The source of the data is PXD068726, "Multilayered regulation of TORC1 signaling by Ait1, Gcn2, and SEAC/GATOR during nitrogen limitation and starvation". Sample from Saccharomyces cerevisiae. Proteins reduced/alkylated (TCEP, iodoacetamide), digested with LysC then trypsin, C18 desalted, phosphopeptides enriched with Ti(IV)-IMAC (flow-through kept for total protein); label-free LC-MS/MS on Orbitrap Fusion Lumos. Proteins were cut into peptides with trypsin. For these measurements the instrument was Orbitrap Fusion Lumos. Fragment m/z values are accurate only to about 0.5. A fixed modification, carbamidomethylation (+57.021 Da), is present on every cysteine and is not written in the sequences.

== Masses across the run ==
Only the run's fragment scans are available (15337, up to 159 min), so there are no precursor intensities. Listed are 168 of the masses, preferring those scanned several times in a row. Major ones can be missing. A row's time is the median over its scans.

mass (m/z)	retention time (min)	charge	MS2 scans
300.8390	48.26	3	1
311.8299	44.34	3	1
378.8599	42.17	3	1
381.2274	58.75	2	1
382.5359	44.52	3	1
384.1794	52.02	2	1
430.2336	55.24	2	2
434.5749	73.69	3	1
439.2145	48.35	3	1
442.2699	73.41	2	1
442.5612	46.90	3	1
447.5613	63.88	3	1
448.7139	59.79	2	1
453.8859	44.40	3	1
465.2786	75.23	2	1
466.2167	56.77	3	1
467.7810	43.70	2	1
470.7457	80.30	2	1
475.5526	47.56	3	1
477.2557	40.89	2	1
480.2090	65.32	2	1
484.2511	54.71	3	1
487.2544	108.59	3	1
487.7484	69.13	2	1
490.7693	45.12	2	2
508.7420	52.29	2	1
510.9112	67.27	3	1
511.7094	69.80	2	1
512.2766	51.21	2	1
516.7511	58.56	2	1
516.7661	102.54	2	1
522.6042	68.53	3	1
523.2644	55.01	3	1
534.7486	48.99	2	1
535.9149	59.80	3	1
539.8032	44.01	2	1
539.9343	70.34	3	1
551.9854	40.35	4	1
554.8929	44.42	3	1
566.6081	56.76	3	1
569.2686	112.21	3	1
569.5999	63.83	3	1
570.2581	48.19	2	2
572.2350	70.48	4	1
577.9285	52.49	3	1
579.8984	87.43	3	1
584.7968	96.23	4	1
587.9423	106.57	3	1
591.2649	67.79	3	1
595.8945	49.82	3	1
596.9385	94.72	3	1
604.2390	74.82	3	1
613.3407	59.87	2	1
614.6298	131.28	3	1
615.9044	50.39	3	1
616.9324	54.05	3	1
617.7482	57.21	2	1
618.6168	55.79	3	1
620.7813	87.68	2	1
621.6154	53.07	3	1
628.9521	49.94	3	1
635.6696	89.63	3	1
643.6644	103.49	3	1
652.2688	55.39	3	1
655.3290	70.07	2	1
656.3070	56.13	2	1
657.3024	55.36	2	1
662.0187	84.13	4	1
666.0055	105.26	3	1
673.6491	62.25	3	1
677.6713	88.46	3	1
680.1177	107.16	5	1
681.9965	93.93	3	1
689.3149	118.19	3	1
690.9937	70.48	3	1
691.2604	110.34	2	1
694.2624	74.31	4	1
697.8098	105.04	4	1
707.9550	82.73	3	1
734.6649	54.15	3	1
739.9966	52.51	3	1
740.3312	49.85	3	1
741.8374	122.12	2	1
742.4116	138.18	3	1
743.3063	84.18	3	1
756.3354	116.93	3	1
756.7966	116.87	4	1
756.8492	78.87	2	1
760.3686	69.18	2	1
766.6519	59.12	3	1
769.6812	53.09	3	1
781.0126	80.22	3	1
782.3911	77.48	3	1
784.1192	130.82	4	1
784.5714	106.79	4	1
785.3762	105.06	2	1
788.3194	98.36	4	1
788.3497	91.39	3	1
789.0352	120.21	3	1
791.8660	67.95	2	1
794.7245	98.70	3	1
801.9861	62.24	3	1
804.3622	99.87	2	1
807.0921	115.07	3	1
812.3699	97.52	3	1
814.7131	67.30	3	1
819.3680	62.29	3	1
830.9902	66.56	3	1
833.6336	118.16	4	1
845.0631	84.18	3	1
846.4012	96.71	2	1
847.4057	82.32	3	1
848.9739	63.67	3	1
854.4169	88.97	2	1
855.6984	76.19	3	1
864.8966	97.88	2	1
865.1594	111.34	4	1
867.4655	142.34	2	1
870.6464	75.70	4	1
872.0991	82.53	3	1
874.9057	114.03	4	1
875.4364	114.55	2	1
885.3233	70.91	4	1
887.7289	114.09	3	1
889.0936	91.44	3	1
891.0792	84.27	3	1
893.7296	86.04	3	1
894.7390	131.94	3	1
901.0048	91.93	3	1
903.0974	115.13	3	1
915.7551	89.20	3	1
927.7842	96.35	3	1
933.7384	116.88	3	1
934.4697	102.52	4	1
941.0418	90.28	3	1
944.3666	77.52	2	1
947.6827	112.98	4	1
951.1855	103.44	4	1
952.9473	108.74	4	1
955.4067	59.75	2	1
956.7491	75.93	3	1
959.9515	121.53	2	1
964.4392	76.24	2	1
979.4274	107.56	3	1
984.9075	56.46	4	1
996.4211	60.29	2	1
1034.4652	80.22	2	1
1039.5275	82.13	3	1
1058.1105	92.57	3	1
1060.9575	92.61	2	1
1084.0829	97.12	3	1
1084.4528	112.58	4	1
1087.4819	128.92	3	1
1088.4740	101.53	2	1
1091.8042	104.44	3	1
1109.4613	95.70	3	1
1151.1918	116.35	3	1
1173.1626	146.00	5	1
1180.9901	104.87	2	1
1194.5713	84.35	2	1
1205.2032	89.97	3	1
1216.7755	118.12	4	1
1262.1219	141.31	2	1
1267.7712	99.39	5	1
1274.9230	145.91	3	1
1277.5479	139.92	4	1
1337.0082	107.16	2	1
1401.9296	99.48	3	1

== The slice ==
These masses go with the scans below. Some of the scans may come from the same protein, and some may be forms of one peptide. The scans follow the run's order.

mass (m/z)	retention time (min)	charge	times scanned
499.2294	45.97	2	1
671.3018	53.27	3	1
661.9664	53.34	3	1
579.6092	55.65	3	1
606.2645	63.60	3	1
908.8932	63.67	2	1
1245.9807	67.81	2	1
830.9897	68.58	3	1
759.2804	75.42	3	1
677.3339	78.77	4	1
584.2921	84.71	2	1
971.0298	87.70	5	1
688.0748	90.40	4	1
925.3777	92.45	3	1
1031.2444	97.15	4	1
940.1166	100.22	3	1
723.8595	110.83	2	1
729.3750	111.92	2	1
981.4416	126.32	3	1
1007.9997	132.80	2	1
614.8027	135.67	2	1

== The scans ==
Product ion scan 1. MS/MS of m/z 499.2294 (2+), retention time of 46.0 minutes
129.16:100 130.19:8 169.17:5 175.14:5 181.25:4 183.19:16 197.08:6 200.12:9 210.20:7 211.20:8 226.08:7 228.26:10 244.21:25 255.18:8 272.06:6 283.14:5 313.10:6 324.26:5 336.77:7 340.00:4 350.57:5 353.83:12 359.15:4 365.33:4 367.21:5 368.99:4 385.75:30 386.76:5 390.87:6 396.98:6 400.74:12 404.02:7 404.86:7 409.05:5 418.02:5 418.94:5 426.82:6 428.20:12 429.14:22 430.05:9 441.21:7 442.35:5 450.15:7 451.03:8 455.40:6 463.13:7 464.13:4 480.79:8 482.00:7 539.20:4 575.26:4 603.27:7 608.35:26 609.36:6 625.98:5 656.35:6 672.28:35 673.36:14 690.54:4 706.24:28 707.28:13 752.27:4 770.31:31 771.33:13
Candidate peptides:
1) KVPM(ox)DS(ph)PK	0.99
Ions assigned: 244.21 (y2), 770.31 (y6), 385.75 (y6++), 228.26 (b2), 129.16 (y1-H2O), 313.10 (y3-H3PO4), 428.20 (y4-H3PO4), 575.26 (y5-H3PO4), 672.28 (y6-H3PO4), 752.27 (y6-H2O), 210.20 (b2-H2O), 211.20 (b2-NH3), 200.12 (a2)

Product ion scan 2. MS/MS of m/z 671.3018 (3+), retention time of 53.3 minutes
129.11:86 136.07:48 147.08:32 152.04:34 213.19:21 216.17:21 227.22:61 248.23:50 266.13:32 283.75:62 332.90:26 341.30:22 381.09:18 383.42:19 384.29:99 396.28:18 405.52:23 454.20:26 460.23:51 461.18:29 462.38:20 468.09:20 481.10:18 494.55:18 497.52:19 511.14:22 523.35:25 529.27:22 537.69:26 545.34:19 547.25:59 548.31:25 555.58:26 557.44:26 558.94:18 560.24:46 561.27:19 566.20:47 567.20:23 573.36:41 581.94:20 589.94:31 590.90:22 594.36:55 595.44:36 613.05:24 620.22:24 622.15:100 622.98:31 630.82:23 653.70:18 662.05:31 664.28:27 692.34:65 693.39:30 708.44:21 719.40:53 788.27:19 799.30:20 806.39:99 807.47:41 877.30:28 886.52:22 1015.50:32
Candidate peptides:
1) RSAS(ph)PINTNNASGDSPDTK	0.85
2) RS(ph)ASPINTNNASGDSPDTK	0.15
Ions assigned for the first candidate: 147.08 (y1), 248.23 (y2), 460.23 (y4), 547.25 (y5), 719.40 (y7), 877.30 (y9), 692.34 (b6), 511.14 (b9++), 529.27 (y5-H2O), 384.29 (b4-H3PO4), 594.36 (b6-H3PO4), 708.44 (b7-H3PO4), 405.52 (b8-H3PO4++), 216.17 (a2), 129.11 (a1 or y1-H2O), 454.20 (b8++ or a4), 788.27 (b7-H2O or y8-H2O), 806.39 (y8 or b7), 548.31 (y5 M+1), 693.39 (b6 M+1)

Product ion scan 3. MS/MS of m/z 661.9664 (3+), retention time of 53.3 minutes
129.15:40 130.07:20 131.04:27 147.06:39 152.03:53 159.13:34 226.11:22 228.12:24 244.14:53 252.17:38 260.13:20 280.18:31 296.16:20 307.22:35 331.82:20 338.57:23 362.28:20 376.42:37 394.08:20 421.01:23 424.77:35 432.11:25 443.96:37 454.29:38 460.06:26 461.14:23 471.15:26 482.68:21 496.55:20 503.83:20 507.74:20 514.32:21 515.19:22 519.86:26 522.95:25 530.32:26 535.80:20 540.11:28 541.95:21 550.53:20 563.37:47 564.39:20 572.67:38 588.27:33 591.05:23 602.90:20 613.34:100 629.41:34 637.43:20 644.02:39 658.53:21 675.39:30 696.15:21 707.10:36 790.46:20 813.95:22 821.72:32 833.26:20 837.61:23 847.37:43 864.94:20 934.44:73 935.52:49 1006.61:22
Candidate peptides:
1) SAS(ph)PINTNNASGDSPDTKK	0.80
2) SASPINT(ph)NNASGDSPDTKK	0.10
3) SASPINTNNAS(ph)GDSPDTKK	0.05
Ions assigned for the first candidate: 147.06 (y1), 588.27 (y5), 675.39 (y6), 790.46 (y7), 847.37 (y8), 934.44 (y9), 159.13 (b2), 228.12 (b3-H3PO4), 131.04 (a2), 376.42 (y3 or b7++), 629.41 (prec-H3PO4+++), 935.52 (y9 M+1)

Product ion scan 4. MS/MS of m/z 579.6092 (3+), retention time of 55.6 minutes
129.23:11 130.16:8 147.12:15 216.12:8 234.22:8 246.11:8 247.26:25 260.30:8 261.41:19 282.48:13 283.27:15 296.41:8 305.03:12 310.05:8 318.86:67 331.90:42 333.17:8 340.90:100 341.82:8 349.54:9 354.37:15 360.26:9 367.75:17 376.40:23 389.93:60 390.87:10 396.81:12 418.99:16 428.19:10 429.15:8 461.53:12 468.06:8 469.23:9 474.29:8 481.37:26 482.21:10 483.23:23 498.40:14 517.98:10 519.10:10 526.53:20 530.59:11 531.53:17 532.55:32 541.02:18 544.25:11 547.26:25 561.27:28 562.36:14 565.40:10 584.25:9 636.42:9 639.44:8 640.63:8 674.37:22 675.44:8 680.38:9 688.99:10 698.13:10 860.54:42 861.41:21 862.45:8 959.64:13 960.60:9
Candidate peptides:
1) RS(ph)TTHDVGEISNNVK	0.35
2) RSTT(ph)HDVGEISNNVK	0.30
3) RST(ph)THDVGEISNNVK	0.30
Ions assigned for the first candidate: 147.12 (y1), 246.11 (y2), 360.26 (y3), 474.29 (y4), 561.27 (y5), 674.37 (y6), 860.54 (y8), 959.64 (y9), 331.90 (b5++), 389.93 (b6++), 468.06 (b8++), 532.55 (b9++), 544.25 (y5-NH3), 428.19 (b4-H3PO4), 283.27 (b5-H3PO4++), 340.90 (b6-H3PO4++), 418.99 (b8-H3PO4++), 483.23 (b9-H3PO4++), 680.38 (b6-H3PO4 or b12-H2O++), 547.26 (prec-H3PO4+++), 562.36 (y5 M+1), 675.44 (y6 M+1), 861.41 (y8 M+1), 960.60 (y9 M+1)

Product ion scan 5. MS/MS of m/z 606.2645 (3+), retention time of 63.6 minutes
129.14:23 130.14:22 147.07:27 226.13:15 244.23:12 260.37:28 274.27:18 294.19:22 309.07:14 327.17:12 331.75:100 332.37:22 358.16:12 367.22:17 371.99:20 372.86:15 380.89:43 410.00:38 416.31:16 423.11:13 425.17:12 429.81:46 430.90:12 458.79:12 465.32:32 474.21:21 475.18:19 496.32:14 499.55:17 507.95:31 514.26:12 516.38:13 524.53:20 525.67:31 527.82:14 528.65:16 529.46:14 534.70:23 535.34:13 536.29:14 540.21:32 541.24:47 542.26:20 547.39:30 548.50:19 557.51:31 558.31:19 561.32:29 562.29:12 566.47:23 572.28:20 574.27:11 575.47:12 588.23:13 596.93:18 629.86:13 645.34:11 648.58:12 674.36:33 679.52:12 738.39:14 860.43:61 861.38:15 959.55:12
Candidate peptides:
1) RST(ph)T(ph)HDVGEISNNVK	0.55
2) RS(ph)TT(ph)HDVGEISNNVK	0.40
Ions assigned for the first candidate: 147.07 (y1), 474.21 (y4), 561.32 (y5), 674.36 (y6), 860.43 (y8), 959.55 (y9), 244.23 (b2), 425.17 (b3), 429.81 (b6++), 507.95 (b8++), 572.28 (b9++), 557.51 (b14+++), 738.39 (y13-H3PO4++), 226.13 (b2-H2O), 327.17 (b3-H3PO4), 380.89 (b6-H3PO4++), 458.79 (b8-H3PO4++), 129.14 (a1), 562.29 (y5 M+1), 861.38 (y8 M+1)

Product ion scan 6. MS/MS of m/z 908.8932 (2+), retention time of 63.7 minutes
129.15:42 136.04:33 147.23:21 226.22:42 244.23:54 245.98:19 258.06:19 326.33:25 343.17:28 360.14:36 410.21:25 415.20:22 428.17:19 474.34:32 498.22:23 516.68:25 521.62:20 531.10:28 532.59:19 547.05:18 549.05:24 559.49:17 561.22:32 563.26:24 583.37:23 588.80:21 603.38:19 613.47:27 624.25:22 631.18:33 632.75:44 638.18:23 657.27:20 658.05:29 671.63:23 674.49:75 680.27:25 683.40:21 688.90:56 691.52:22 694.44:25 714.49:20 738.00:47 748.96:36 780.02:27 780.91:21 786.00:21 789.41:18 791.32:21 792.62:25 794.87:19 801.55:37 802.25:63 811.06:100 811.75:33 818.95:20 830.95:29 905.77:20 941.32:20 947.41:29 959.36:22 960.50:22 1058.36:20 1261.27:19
Candidate peptides:
1) RSTT(ph)HDVGEIS(ph)NNVK	0.25
2) RS(ph)TTHDVGEIS(ph)NNVK	0.20
3) RS(ph)TT(ph)HDVGEISNNVK	0.15
4) RST(ph)THDVGEIS(ph)NNVK	0.15
Ions assigned for the first candidate: 147.23 (y1), 360.14 (y3), 474.34 (y4), 830.95 (y14++), 244.23 (b2), 343.17 (y3-NH3), 624.25 (y5-NH3), 226.22 (b2-H2O), 428.17 (b4-H3PO4), 680.27 (b6-H3PO4), 129.15 (a1), 498.22 (a4)

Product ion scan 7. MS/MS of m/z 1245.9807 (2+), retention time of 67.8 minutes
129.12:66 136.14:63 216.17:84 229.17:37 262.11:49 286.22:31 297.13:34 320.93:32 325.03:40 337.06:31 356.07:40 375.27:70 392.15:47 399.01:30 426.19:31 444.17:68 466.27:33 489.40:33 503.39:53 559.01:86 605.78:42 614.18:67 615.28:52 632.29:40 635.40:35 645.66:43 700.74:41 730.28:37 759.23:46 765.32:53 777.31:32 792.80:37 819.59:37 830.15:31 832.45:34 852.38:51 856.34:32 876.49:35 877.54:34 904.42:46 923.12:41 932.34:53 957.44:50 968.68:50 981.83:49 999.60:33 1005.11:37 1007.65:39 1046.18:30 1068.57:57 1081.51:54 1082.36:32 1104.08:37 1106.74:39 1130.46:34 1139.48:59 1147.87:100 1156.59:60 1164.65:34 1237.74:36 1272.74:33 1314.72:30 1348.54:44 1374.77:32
Candidate peptides:
1) SKVEDAEYES(ph)S(ph)DDEDEKLDK	0.60
2) SKVEDAEY(ph)ESS(ph)DDEDEKLDK	0.25
3) SKVEDAEY(ph)ES(ph)SDDEDEKLDK	0.10
Ions assigned for the first candidate: 262.11 (y2), 375.27 (y3), 503.39 (y4), 632.29 (y5), 876.49 (y7), 216.17 (b2), 444.17 (b4), 759.23 (b7), 129.12 (y1-H2O), 297.13 (b3-H2O), 426.19 (b4-H2O), 904.42 (b8-H2O), 136.14 (Y immonium)

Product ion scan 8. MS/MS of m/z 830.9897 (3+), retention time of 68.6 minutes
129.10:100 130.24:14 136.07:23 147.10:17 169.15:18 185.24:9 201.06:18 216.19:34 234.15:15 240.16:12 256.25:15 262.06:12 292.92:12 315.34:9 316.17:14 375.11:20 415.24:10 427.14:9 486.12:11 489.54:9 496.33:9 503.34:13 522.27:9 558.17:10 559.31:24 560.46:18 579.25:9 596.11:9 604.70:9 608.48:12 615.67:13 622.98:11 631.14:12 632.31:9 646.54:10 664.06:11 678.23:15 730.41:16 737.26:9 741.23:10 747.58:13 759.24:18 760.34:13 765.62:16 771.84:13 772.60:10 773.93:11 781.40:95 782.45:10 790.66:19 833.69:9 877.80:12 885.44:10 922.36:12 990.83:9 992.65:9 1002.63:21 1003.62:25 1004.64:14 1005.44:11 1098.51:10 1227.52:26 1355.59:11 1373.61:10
Candidate peptides:
1) SKVEDAEYES(ph)S(ph)DDEDEKLDK	0.80
2) SKVEDAEY(ph)ES(ph)SDDEDEKLDK	0.10
3) SKVEDAEY(ph)ESS(ph)DDEDEKLDK	0.10
Ions assigned for the first candidate: 147.10 (y1), 262.06 (y2), 375.11 (y3), 503.34 (y4), 747.58 (y6), 496.33 (y8++), 216.19 (b2), 315.34 (b3), 559.31 (b5), 922.36 (b8), 129.10 (y1-H2O), 730.41 (y6-NH3), 427.14 (b4-NH3), 759.24 (b7 or b13-H3PO4++), 136.07 (Y immonium)

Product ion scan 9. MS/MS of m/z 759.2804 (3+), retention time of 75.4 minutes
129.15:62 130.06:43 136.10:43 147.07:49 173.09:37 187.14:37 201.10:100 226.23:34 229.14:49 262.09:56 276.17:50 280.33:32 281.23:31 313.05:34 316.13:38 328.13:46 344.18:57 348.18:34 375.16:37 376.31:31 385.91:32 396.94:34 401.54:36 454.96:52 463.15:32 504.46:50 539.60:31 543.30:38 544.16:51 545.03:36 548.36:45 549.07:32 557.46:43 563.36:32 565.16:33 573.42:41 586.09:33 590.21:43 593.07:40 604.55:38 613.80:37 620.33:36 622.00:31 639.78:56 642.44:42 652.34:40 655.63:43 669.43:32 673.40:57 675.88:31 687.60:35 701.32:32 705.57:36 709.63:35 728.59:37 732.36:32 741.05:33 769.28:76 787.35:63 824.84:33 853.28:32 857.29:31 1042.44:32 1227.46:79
Candidate peptides:
1) VEDAEYES(ph)S(ph)DDEDEKLDK	0.35
2) VEDAEY(ph)ESS(ph)DDEDEKLDK	0.30
3) VEDAEY(ph)ES(ph)SDDEDEKLDK	0.25
Ions assigned for the first candidate: 147.07 (y1), 262.09 (y2), 375.16 (y3), 229.14 (b2), 344.18 (b3), 544.16 (b5), 586.09 (b9++), 201.10 (a2), 316.13 (a3), 136.10 (Y immonium)

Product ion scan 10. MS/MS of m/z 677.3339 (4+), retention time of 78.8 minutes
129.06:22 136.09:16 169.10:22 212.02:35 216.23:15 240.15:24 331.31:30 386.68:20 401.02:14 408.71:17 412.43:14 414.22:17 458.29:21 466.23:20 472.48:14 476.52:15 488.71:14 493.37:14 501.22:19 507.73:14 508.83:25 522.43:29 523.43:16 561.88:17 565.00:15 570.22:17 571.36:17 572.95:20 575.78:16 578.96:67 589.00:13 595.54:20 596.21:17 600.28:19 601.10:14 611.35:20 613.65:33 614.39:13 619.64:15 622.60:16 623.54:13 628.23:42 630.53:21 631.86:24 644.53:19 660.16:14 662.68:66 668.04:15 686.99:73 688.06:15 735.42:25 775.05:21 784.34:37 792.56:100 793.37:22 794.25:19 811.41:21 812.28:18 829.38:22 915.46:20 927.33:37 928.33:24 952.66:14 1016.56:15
Candidate peptides:
1) PNTHTQHVQISEPNPVNTLST(ph)PSK	0.90
2) PNTHTQHVQISEPNPVNTLSTPS(ph)K	0.05
Ions assigned for the first candidate: 927.33 (y8), 668.04 (y12++), 212.02 (b2), 408.71 (b7++), 915.46 (b8), 522.43 (b9++), 578.96 (b10++), 686.99 (b12++), 735.42 (b13++), 792.56 (b14++), 129.06 (y1-H2O), 414.22 (y4-H3PO4), 501.22 (y5-H3PO4), 614.39 (y6-H3PO4), 829.38 (y8-H3PO4), 458.29 (b8++ or b12+++), 928.33 (y8 M+1)

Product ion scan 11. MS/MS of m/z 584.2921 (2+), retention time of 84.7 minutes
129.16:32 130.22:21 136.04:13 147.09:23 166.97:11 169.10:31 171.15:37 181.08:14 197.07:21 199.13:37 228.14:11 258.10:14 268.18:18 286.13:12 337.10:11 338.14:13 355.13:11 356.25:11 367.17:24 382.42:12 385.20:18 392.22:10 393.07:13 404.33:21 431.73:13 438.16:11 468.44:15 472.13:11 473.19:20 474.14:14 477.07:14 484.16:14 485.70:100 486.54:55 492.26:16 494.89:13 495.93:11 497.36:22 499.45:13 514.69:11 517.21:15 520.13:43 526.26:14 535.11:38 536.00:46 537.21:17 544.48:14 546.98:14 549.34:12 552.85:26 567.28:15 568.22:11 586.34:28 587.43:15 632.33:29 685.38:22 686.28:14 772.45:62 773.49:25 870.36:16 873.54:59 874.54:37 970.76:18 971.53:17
Candidate peptides:
1) VPTSVLS(ph)GAEK	0.98
Ions assigned: 147.09 (y1), 404.33 (y4), 286.13 (y5++), 392.22 (y7++), 870.36 (y8), 197.07 (b2), 385.20 (b4), 484.16 (b5), 129.16 (y1-H2O), 258.10 (y2-H2O), 473.19 (y5-H3PO4), 586.34 (y6-H3PO4), 685.38 (y7-H3PO4), 772.45 (y8-H3PO4), 873.54 (y9-H3PO4), 367.17 (b4-H2O), 169.10 (a2), 535.11 (prec-H3PO4++), 773.49 (y8-H3PO4 M+1), 874.54 (y9-H3PO4 M+1)

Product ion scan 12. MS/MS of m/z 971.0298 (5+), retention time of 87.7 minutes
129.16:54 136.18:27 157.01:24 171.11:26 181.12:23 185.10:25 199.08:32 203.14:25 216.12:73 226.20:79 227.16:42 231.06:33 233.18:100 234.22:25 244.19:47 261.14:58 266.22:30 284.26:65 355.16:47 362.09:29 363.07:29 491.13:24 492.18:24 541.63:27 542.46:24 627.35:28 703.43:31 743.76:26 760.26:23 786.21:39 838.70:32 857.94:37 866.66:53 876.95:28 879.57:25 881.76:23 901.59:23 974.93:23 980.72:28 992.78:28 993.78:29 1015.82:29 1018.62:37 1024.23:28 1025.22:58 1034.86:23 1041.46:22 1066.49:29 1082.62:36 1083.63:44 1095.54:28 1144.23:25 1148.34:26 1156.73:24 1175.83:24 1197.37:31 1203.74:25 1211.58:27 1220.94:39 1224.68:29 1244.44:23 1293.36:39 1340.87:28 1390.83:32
Candidate peptides:
1) NEPYTETEEAEENEKTEPKPEFT(ph)PETEHNEEPQM(ox)ELLAHK picked at isotope +1	0.20
2) NEPYT(ph)ETEEAEENEKTEPKPEFTPETEHNEEPQM(ox)ELLAHK picked at isotope +1	0.20
3) NEPYTET(ph)EEAEENEKTEPKPEFTPETEHNEEPQM(ox)ELLAHK picked at isotope +1	0.20
4) NEPYTETEEAEENEKT(ph)EPKPEFTPETEHNEEPQM(ox)ELLAHK picked at isotope +1	0.10
Ions assigned for the first candidate: 284.26 (y2), 355.16 (y3), 1082.62 (y9), 1211.58 (y10), 1340.87 (y11), 244.19 (b2), 129.16 (y1-H2O), 266.22 (y2-H2O), 226.20 (b2-H2O), 216.12 (a2), 136.18 (Y immonium)

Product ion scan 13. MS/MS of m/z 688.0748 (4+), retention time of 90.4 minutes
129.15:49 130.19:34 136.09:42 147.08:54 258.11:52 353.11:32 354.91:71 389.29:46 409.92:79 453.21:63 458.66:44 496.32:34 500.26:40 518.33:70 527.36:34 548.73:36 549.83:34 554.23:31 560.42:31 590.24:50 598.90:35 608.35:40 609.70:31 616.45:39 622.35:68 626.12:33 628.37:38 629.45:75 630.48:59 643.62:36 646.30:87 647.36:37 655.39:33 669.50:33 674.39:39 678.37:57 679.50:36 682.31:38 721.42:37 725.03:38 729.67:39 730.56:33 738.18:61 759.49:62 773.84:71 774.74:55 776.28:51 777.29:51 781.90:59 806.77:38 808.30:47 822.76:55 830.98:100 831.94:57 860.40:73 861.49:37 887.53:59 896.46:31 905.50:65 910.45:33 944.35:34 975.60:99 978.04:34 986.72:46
Candidate peptides:
1) DRT(ph)PQESQTHSQANLDTLQELEK picked at isotope +1	0.95
Ions assigned: 147.08 (y1), 389.29 (y3), 518.33 (y4), 646.30 (y5), 759.49 (y6), 860.40 (y7), 975.60 (y8), 453.21 (b3), 678.37 (b5), 674.39 (b11++), 773.84 (b13++), 830.98 (b14++), 887.53 (b15++), 725.03 (b13-H3PO4++), 647.36 (y5 M+1), 861.49 (y7 M+1)

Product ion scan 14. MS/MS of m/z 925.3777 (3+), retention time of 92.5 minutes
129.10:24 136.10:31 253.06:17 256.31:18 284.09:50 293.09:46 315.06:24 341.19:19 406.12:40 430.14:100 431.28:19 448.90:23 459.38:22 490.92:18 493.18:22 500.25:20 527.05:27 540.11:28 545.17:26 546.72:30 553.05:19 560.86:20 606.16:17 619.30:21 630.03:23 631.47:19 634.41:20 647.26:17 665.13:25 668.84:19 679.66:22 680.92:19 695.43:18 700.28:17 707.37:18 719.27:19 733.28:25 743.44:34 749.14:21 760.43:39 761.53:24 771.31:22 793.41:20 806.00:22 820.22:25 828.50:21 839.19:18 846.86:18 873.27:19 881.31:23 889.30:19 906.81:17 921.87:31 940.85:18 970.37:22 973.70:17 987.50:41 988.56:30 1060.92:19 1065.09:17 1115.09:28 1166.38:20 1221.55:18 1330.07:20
Candidate peptides:
1) KFS(ph)NSSGSNNNS(ph)NSNSNINTDPWK picked at isotope +1	0.10
2) KFS(ph)NSSGS(ph)NNNSNSNSNINTDPWK picked at isotope +1	0.10
3) KFS(ph)NSSGSNNNSNS(ph)NSNINTDPWK picked at isotope +1	0.05
4) KFSNS(ph)SGS(ph)NNNSNSNSNINTDPWK picked at isotope +1	0.05
Ions assigned for the first candidate: 430.14 (y3), 545.17 (y4), 760.43 (y6), 873.27 (y7), 987.50 (y8), 695.43 (y12++), 1166.38 (y21++), 793.41 (b14++), 1115.09 (b20++), 129.10 (y1-H2O), 315.06 (y2-H2O), 970.37 (y8-NH3), 540.11 (b4-NH3), 771.31 (b7-NH3), 431.28 (y3 M+1), 761.53 (y6 M+1), 988.56 (y8 M+1)

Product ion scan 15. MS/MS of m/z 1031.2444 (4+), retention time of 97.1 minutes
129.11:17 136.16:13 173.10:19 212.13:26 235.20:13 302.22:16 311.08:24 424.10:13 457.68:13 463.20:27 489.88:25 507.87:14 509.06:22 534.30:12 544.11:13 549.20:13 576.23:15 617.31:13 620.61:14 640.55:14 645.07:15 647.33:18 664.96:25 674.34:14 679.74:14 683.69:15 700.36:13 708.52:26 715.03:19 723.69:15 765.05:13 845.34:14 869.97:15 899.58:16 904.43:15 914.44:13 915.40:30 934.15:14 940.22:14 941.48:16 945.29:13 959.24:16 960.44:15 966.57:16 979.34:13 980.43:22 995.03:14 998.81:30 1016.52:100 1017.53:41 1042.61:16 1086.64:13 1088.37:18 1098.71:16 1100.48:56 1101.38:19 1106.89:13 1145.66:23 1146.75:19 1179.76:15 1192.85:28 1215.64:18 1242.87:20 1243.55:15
Candidate peptides:
1) VSPHLLS(ph)STSSNGNTISCPNVATNSQELEPNNDISTKK picked at isotope +1	0.20
2) VSPHLLSS(ph)TSSNGNTISCPNVATNSQELEPNNDISTKK picked at isotope +1	0.20
3) VSPHLLSSTSS(ph)NGNTISCPNVATNSQELEPNNDISTKK picked at isotope +1	0.10
4) VSPHLLSSTS(ph)SNGNTISCPNVATNSQELEPNNDISTKK picked at isotope +1	0.10
Ions assigned for the first candidate: 463.20 (y4), 576.23 (y5), 1016.52 (y9), 1145.66 (y10), 1100.48 (y20++), 534.30 (b5), 647.33 (b6), 129.11 (y1-H2O), 904.43 (b9-H3PO4), 674.34 (b13++ or y6-NH3), 1017.53 (y9 M+1), 1146.75 (y10 M+1)

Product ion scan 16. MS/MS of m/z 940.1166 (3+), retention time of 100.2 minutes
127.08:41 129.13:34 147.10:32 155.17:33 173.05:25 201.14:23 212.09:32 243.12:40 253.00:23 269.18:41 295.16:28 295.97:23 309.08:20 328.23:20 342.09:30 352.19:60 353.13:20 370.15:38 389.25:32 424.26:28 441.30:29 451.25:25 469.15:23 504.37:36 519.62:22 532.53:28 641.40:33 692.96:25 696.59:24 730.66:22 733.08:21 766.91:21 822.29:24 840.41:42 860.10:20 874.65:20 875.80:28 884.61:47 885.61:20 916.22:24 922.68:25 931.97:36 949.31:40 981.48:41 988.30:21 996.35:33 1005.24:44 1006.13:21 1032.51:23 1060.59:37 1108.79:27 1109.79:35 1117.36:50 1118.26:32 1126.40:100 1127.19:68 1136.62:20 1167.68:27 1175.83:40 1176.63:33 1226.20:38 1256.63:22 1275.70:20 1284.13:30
Candidate peptides:
1) GPNTVNQLESLNSREAGS(ph)ELHDLEK picked at isotope +1	0.65
2) GPNTVNQLESLNS(ph)REAGSELHDLEK picked at isotope +1	0.30
Ions assigned for the first candidate: 147.10 (y1), 389.25 (y3), 504.37 (y4), 641.40 (y5), 155.17 (b2), 269.18 (b3), 370.15 (b4), 469.15 (b5), 884.61 (b17++), 129.13 (y1-H2O), 766.91 (y13-H2O++), 1005.24 (y18-H3PO4++), 1226.20 (y22-H3PO4++), 352.19 (b4-H2O), 451.25 (b5-H2O), 1136.62 (b11-NH3), 1108.79 (b21-H3PO4++), 127.08 (a2), 441.30 (a5), 1032.51 (b19++ or y8-H2O), 353.13 (b4-H2O M+1)

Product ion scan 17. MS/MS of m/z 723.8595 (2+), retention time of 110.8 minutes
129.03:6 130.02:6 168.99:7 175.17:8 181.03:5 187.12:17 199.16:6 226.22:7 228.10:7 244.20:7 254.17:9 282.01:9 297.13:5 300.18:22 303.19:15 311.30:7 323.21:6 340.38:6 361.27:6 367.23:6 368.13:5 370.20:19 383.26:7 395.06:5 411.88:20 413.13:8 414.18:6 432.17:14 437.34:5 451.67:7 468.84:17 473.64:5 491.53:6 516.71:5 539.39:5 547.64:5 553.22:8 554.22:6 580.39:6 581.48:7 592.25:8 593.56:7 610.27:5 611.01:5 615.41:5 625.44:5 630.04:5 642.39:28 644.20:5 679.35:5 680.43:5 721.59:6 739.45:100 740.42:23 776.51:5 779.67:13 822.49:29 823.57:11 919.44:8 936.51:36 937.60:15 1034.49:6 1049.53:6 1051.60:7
Candidate peptides:
1) EGLLNT(ph)PPIEGAR	0.99
Ions assigned: 175.17 (y1), 303.19 (y3), 432.17 (y4), 642.39 (y6), 739.45 (y7), 370.20 (y7++), 1034.49 (y9), 187.12 (b2), 300.18 (b3), 413.13 (b4), 228.10 (y2-H2O), 625.44 (y6-NH3), 822.49 (y8-H3PO4), 411.88 (y8-H3PO4++), 936.51 (y9-H3PO4), 468.84 (y9-H3PO4++), 1049.53 (y10-H3PO4), 610.27 (b6-H3PO4), 740.42 (y7 M+1), 823.57 (y8-H3PO4 M+1), 937.60 (y9-H3PO4 M+1)

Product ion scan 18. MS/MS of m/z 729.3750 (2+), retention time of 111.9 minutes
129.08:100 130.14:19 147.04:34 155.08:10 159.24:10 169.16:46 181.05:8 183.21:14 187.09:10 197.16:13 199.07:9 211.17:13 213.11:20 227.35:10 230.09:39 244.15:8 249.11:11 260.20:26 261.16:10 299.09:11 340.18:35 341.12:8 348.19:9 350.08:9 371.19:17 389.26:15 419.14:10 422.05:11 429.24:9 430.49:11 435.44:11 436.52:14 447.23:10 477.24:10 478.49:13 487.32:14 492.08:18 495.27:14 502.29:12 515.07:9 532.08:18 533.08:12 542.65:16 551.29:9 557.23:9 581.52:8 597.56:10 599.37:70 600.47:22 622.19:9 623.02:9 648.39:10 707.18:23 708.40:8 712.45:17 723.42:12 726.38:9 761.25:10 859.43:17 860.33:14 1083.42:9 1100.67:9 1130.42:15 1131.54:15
Candidate peptides:
1) TKS(ph)SDFLPIELK	0.80
2) TKSS(ph)DFLPIELK	0.20
Ions assigned for the first candidate: 147.04 (y1), 260.20 (y2), 389.26 (y3), 502.29 (y4), 599.37 (y5), 712.45 (y6), 230.09 (b2), 129.08 (y1-H2O), 371.19 (y3-H2O), 213.11 (b2-NH3), 299.09 (b3-H3PO4), 648.39 (b6-H3PO4), 761.25 (b7-H3PO4), 1100.67 (b10-H3PO4), 430.49 (y7++ or b7++), 859.43 (y7 or b7), 600.47 (y5 M+1)

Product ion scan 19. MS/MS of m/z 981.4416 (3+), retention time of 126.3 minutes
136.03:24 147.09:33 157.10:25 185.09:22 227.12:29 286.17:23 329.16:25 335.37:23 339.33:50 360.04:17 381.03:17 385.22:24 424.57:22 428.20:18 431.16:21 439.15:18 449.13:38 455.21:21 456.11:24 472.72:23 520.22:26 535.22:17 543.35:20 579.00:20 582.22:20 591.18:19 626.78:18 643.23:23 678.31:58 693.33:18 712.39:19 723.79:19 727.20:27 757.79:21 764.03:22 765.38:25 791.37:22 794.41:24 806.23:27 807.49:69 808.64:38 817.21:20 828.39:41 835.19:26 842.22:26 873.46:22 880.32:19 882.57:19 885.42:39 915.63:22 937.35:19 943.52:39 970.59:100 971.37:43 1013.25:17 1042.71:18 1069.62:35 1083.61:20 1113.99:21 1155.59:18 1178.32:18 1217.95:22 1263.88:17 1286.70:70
Candidate peptides:
1) LATAVGENEISDS(ph)EETFVYESAANSTK	0.45
2) LATAVGENEISDSEET(ph)FVYESAANSTK	0.35
3) LATAVGENEIS(ph)DSEETFVYESAANSTK	0.15
Ions assigned for the first candidate: 147.09 (y1), 335.37 (y3), 449.13 (y4), 520.22 (y5), 591.18 (y6), 678.31 (y7), 807.49 (y8), 970.59 (y9), 1069.62 (y10), 535.22 (y10++), 723.79 (y13++), 185.09 (b2), 286.17 (b3), 456.11 (b5), 885.42 (b9), 937.35 (b17++), 431.16 (y4-H2O), 880.32 (y16-H3PO4++), 157.10 (a2), 329.16 (a4), 136.03 (Y immonium), 808.64 (y8 M+1)

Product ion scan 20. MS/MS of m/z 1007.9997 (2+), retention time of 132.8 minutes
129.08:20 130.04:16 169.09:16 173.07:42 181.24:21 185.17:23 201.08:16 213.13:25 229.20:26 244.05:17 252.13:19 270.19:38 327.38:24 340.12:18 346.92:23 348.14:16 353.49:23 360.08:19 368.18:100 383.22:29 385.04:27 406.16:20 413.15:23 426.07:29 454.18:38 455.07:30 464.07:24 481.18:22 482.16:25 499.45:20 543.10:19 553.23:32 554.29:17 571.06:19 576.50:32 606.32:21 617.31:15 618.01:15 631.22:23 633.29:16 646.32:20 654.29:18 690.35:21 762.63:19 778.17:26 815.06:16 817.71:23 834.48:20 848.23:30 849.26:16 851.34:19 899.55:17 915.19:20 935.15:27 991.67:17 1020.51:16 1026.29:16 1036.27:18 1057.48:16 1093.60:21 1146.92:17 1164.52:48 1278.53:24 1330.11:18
Candidate peptides:
1) S(ph)SLLVASNPAFASDVELSK	0.65
2) SS(ph)LLVASNPAFASDVELSK	0.35
Ions assigned for the first candidate: 346.92 (y3), 690.35 (y6), 848.23 (y8), 368.18 (b3), 481.18 (b4), 1020.51 (b10), 270.19 (b3-H3PO4), 383.22 (b4-H3PO4), 482.16 (b5-H3PO4), 553.23 (b6-H3PO4), 851.34 (b9-H3PO4), 340.12 (a3), 849.26 (y8 M+1)

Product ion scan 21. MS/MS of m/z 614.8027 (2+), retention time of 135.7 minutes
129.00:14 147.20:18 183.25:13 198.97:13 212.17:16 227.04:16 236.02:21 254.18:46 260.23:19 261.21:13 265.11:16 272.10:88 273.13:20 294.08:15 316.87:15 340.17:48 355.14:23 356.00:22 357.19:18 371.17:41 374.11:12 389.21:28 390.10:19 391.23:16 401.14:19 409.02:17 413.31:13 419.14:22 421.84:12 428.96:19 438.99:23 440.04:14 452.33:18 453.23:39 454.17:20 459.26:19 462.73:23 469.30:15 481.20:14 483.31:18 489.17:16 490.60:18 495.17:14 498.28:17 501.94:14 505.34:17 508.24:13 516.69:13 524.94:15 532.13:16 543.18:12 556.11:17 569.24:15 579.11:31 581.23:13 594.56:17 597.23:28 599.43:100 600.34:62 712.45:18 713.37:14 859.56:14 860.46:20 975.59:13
Candidate peptides:
1) S(ph)SDFLPIELK	0.50
2) SS(ph)DFLPIELK	0.50
Ions assigned for the first candidate: 147.20 (y1), 260.23 (y2), 389.21 (y3), 599.43 (y5), 712.45 (y6), 859.56 (y7), 272.10 (b3-H3PO4), 419.14 (b4-H3PO4), 532.13 (b5-H3PO4), 227.04 (a2), 489.17 (a4)

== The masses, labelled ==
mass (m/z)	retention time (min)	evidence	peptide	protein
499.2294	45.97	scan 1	KVPM(ox)DS(ph)PK	BBC1
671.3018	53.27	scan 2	RSAS(ph)PINTNNASGDSPDTK (site uncertain)	OAF1
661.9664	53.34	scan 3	SAS(ph)PINTNNASGDSPDTKK (site uncertain)	OAF1
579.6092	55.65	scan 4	RS(ph)TTHDVGEISNNVK (site uncertain)	BBC1
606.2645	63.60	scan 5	RST(ph)T(ph)HDVGEISNNVK (site uncertain)	BBC1
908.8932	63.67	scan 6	RSTT(ph)HDVGEIS(ph)NNVK (only a guess)	BBC1, if the peptide is right
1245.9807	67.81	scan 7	SKVEDAEYES(ph)S(ph)DDEDEKLDK (site uncertain)	RRP5
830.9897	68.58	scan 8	SKVEDAEYES(ph)S(ph)DDEDEKLDK (site uncertain)	RRP5
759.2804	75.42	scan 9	VEDAEYES(ph)S(ph)DDEDEKLDK (site uncertain)	RRP5
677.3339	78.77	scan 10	PNTHTQHVQISEPNPVNTLST(ph)PSK (site uncertain)	LRE1
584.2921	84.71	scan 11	VPTSVLS(ph)GAEK	BBC1
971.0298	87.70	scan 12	NEPYTETEEAEENEKTEPKPEFT(ph)PETEHNEEPQM(ox)ELLAHK picked at isotope +1 (only a guess)	BBC1, if the peptide is right
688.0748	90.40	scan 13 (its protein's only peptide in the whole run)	DRT(ph)PQESQTHSQANLDTLQELEK picked at isotope +1	FAB1 (rests on one peptide)
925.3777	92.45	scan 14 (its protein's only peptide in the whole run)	KFS(ph)NSSGSNNNS(ph)NSNSNINTDPWK picked at isotope +1 (only a guess)	FAB1, if the peptide is right (rests on one peptide)
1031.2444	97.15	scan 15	VSPHLLS(ph)STSSNGNTISCPNVATNSQELEPNNDISTKK picked at isotope +1 (only a guess)	VAC7, if the peptide is right
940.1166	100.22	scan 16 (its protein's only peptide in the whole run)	GPNTVNQLESLNSREAGS(ph)ELHDLEK picked at isotope +1 (site uncertain)	FAR8 (rests on one peptide)
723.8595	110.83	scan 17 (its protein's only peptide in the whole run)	EGLLNT(ph)PPIEGAR	FAB1 (rests on one peptide)
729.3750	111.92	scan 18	TKS(ph)SDFLPIELK (site uncertain)	SBE22
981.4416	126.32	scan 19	LATAVGENEISDS(ph)EETFVYESAANSTK (site uncertain)	VAC7
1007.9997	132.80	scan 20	S(ph)SLLVASNPAFASDVELSK (site uncertain)	VAC7
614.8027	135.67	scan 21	S(ph)SDFLPIELK (site uncertain)	SBE22

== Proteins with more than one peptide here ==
- Scans 1, 4, 5 and 11: 3 peptides of Myosin tail region-interacting protein MTI1 (BBC1, P47068). These scans cover residues 153-160, 848-858 and 892-906 of its 1157 residues. Scans 6 and 12 may belong here too.
- Scans 2 and 3: 2 peptides of Oleate-activated transcription factor 1 (OAF1, P39720). These scans cover residues 141-160 of its 1047 residues.
- Scans 7, 8 and 9: 2 peptides of rRNA biogenesis protein RRP5 (RRP5, Q05022). These scans cover residues 178-197 of its 1729 residues.
- Scans 13 and 17: 2 peptides of 1-phosphatidylinositol 3-phosphate 5-kinase FAB1 (FAB1, P34756). These scans cover residues 1948-1983 of its 2278 residues. Scan 14 may belong here too.
- Scans 18 and 21: 2 peptides of Protein SBE22 (SBE22, P38814). These scans cover residues 457-468 of its 852 residues.
- Scans 19 and 20: 2 peptides of Vacuolar segregation protein 7 (VAC7, P53950). These scans cover residues 152-170 and 433-459 of its 1165 residues. Scan 15 may belong here too.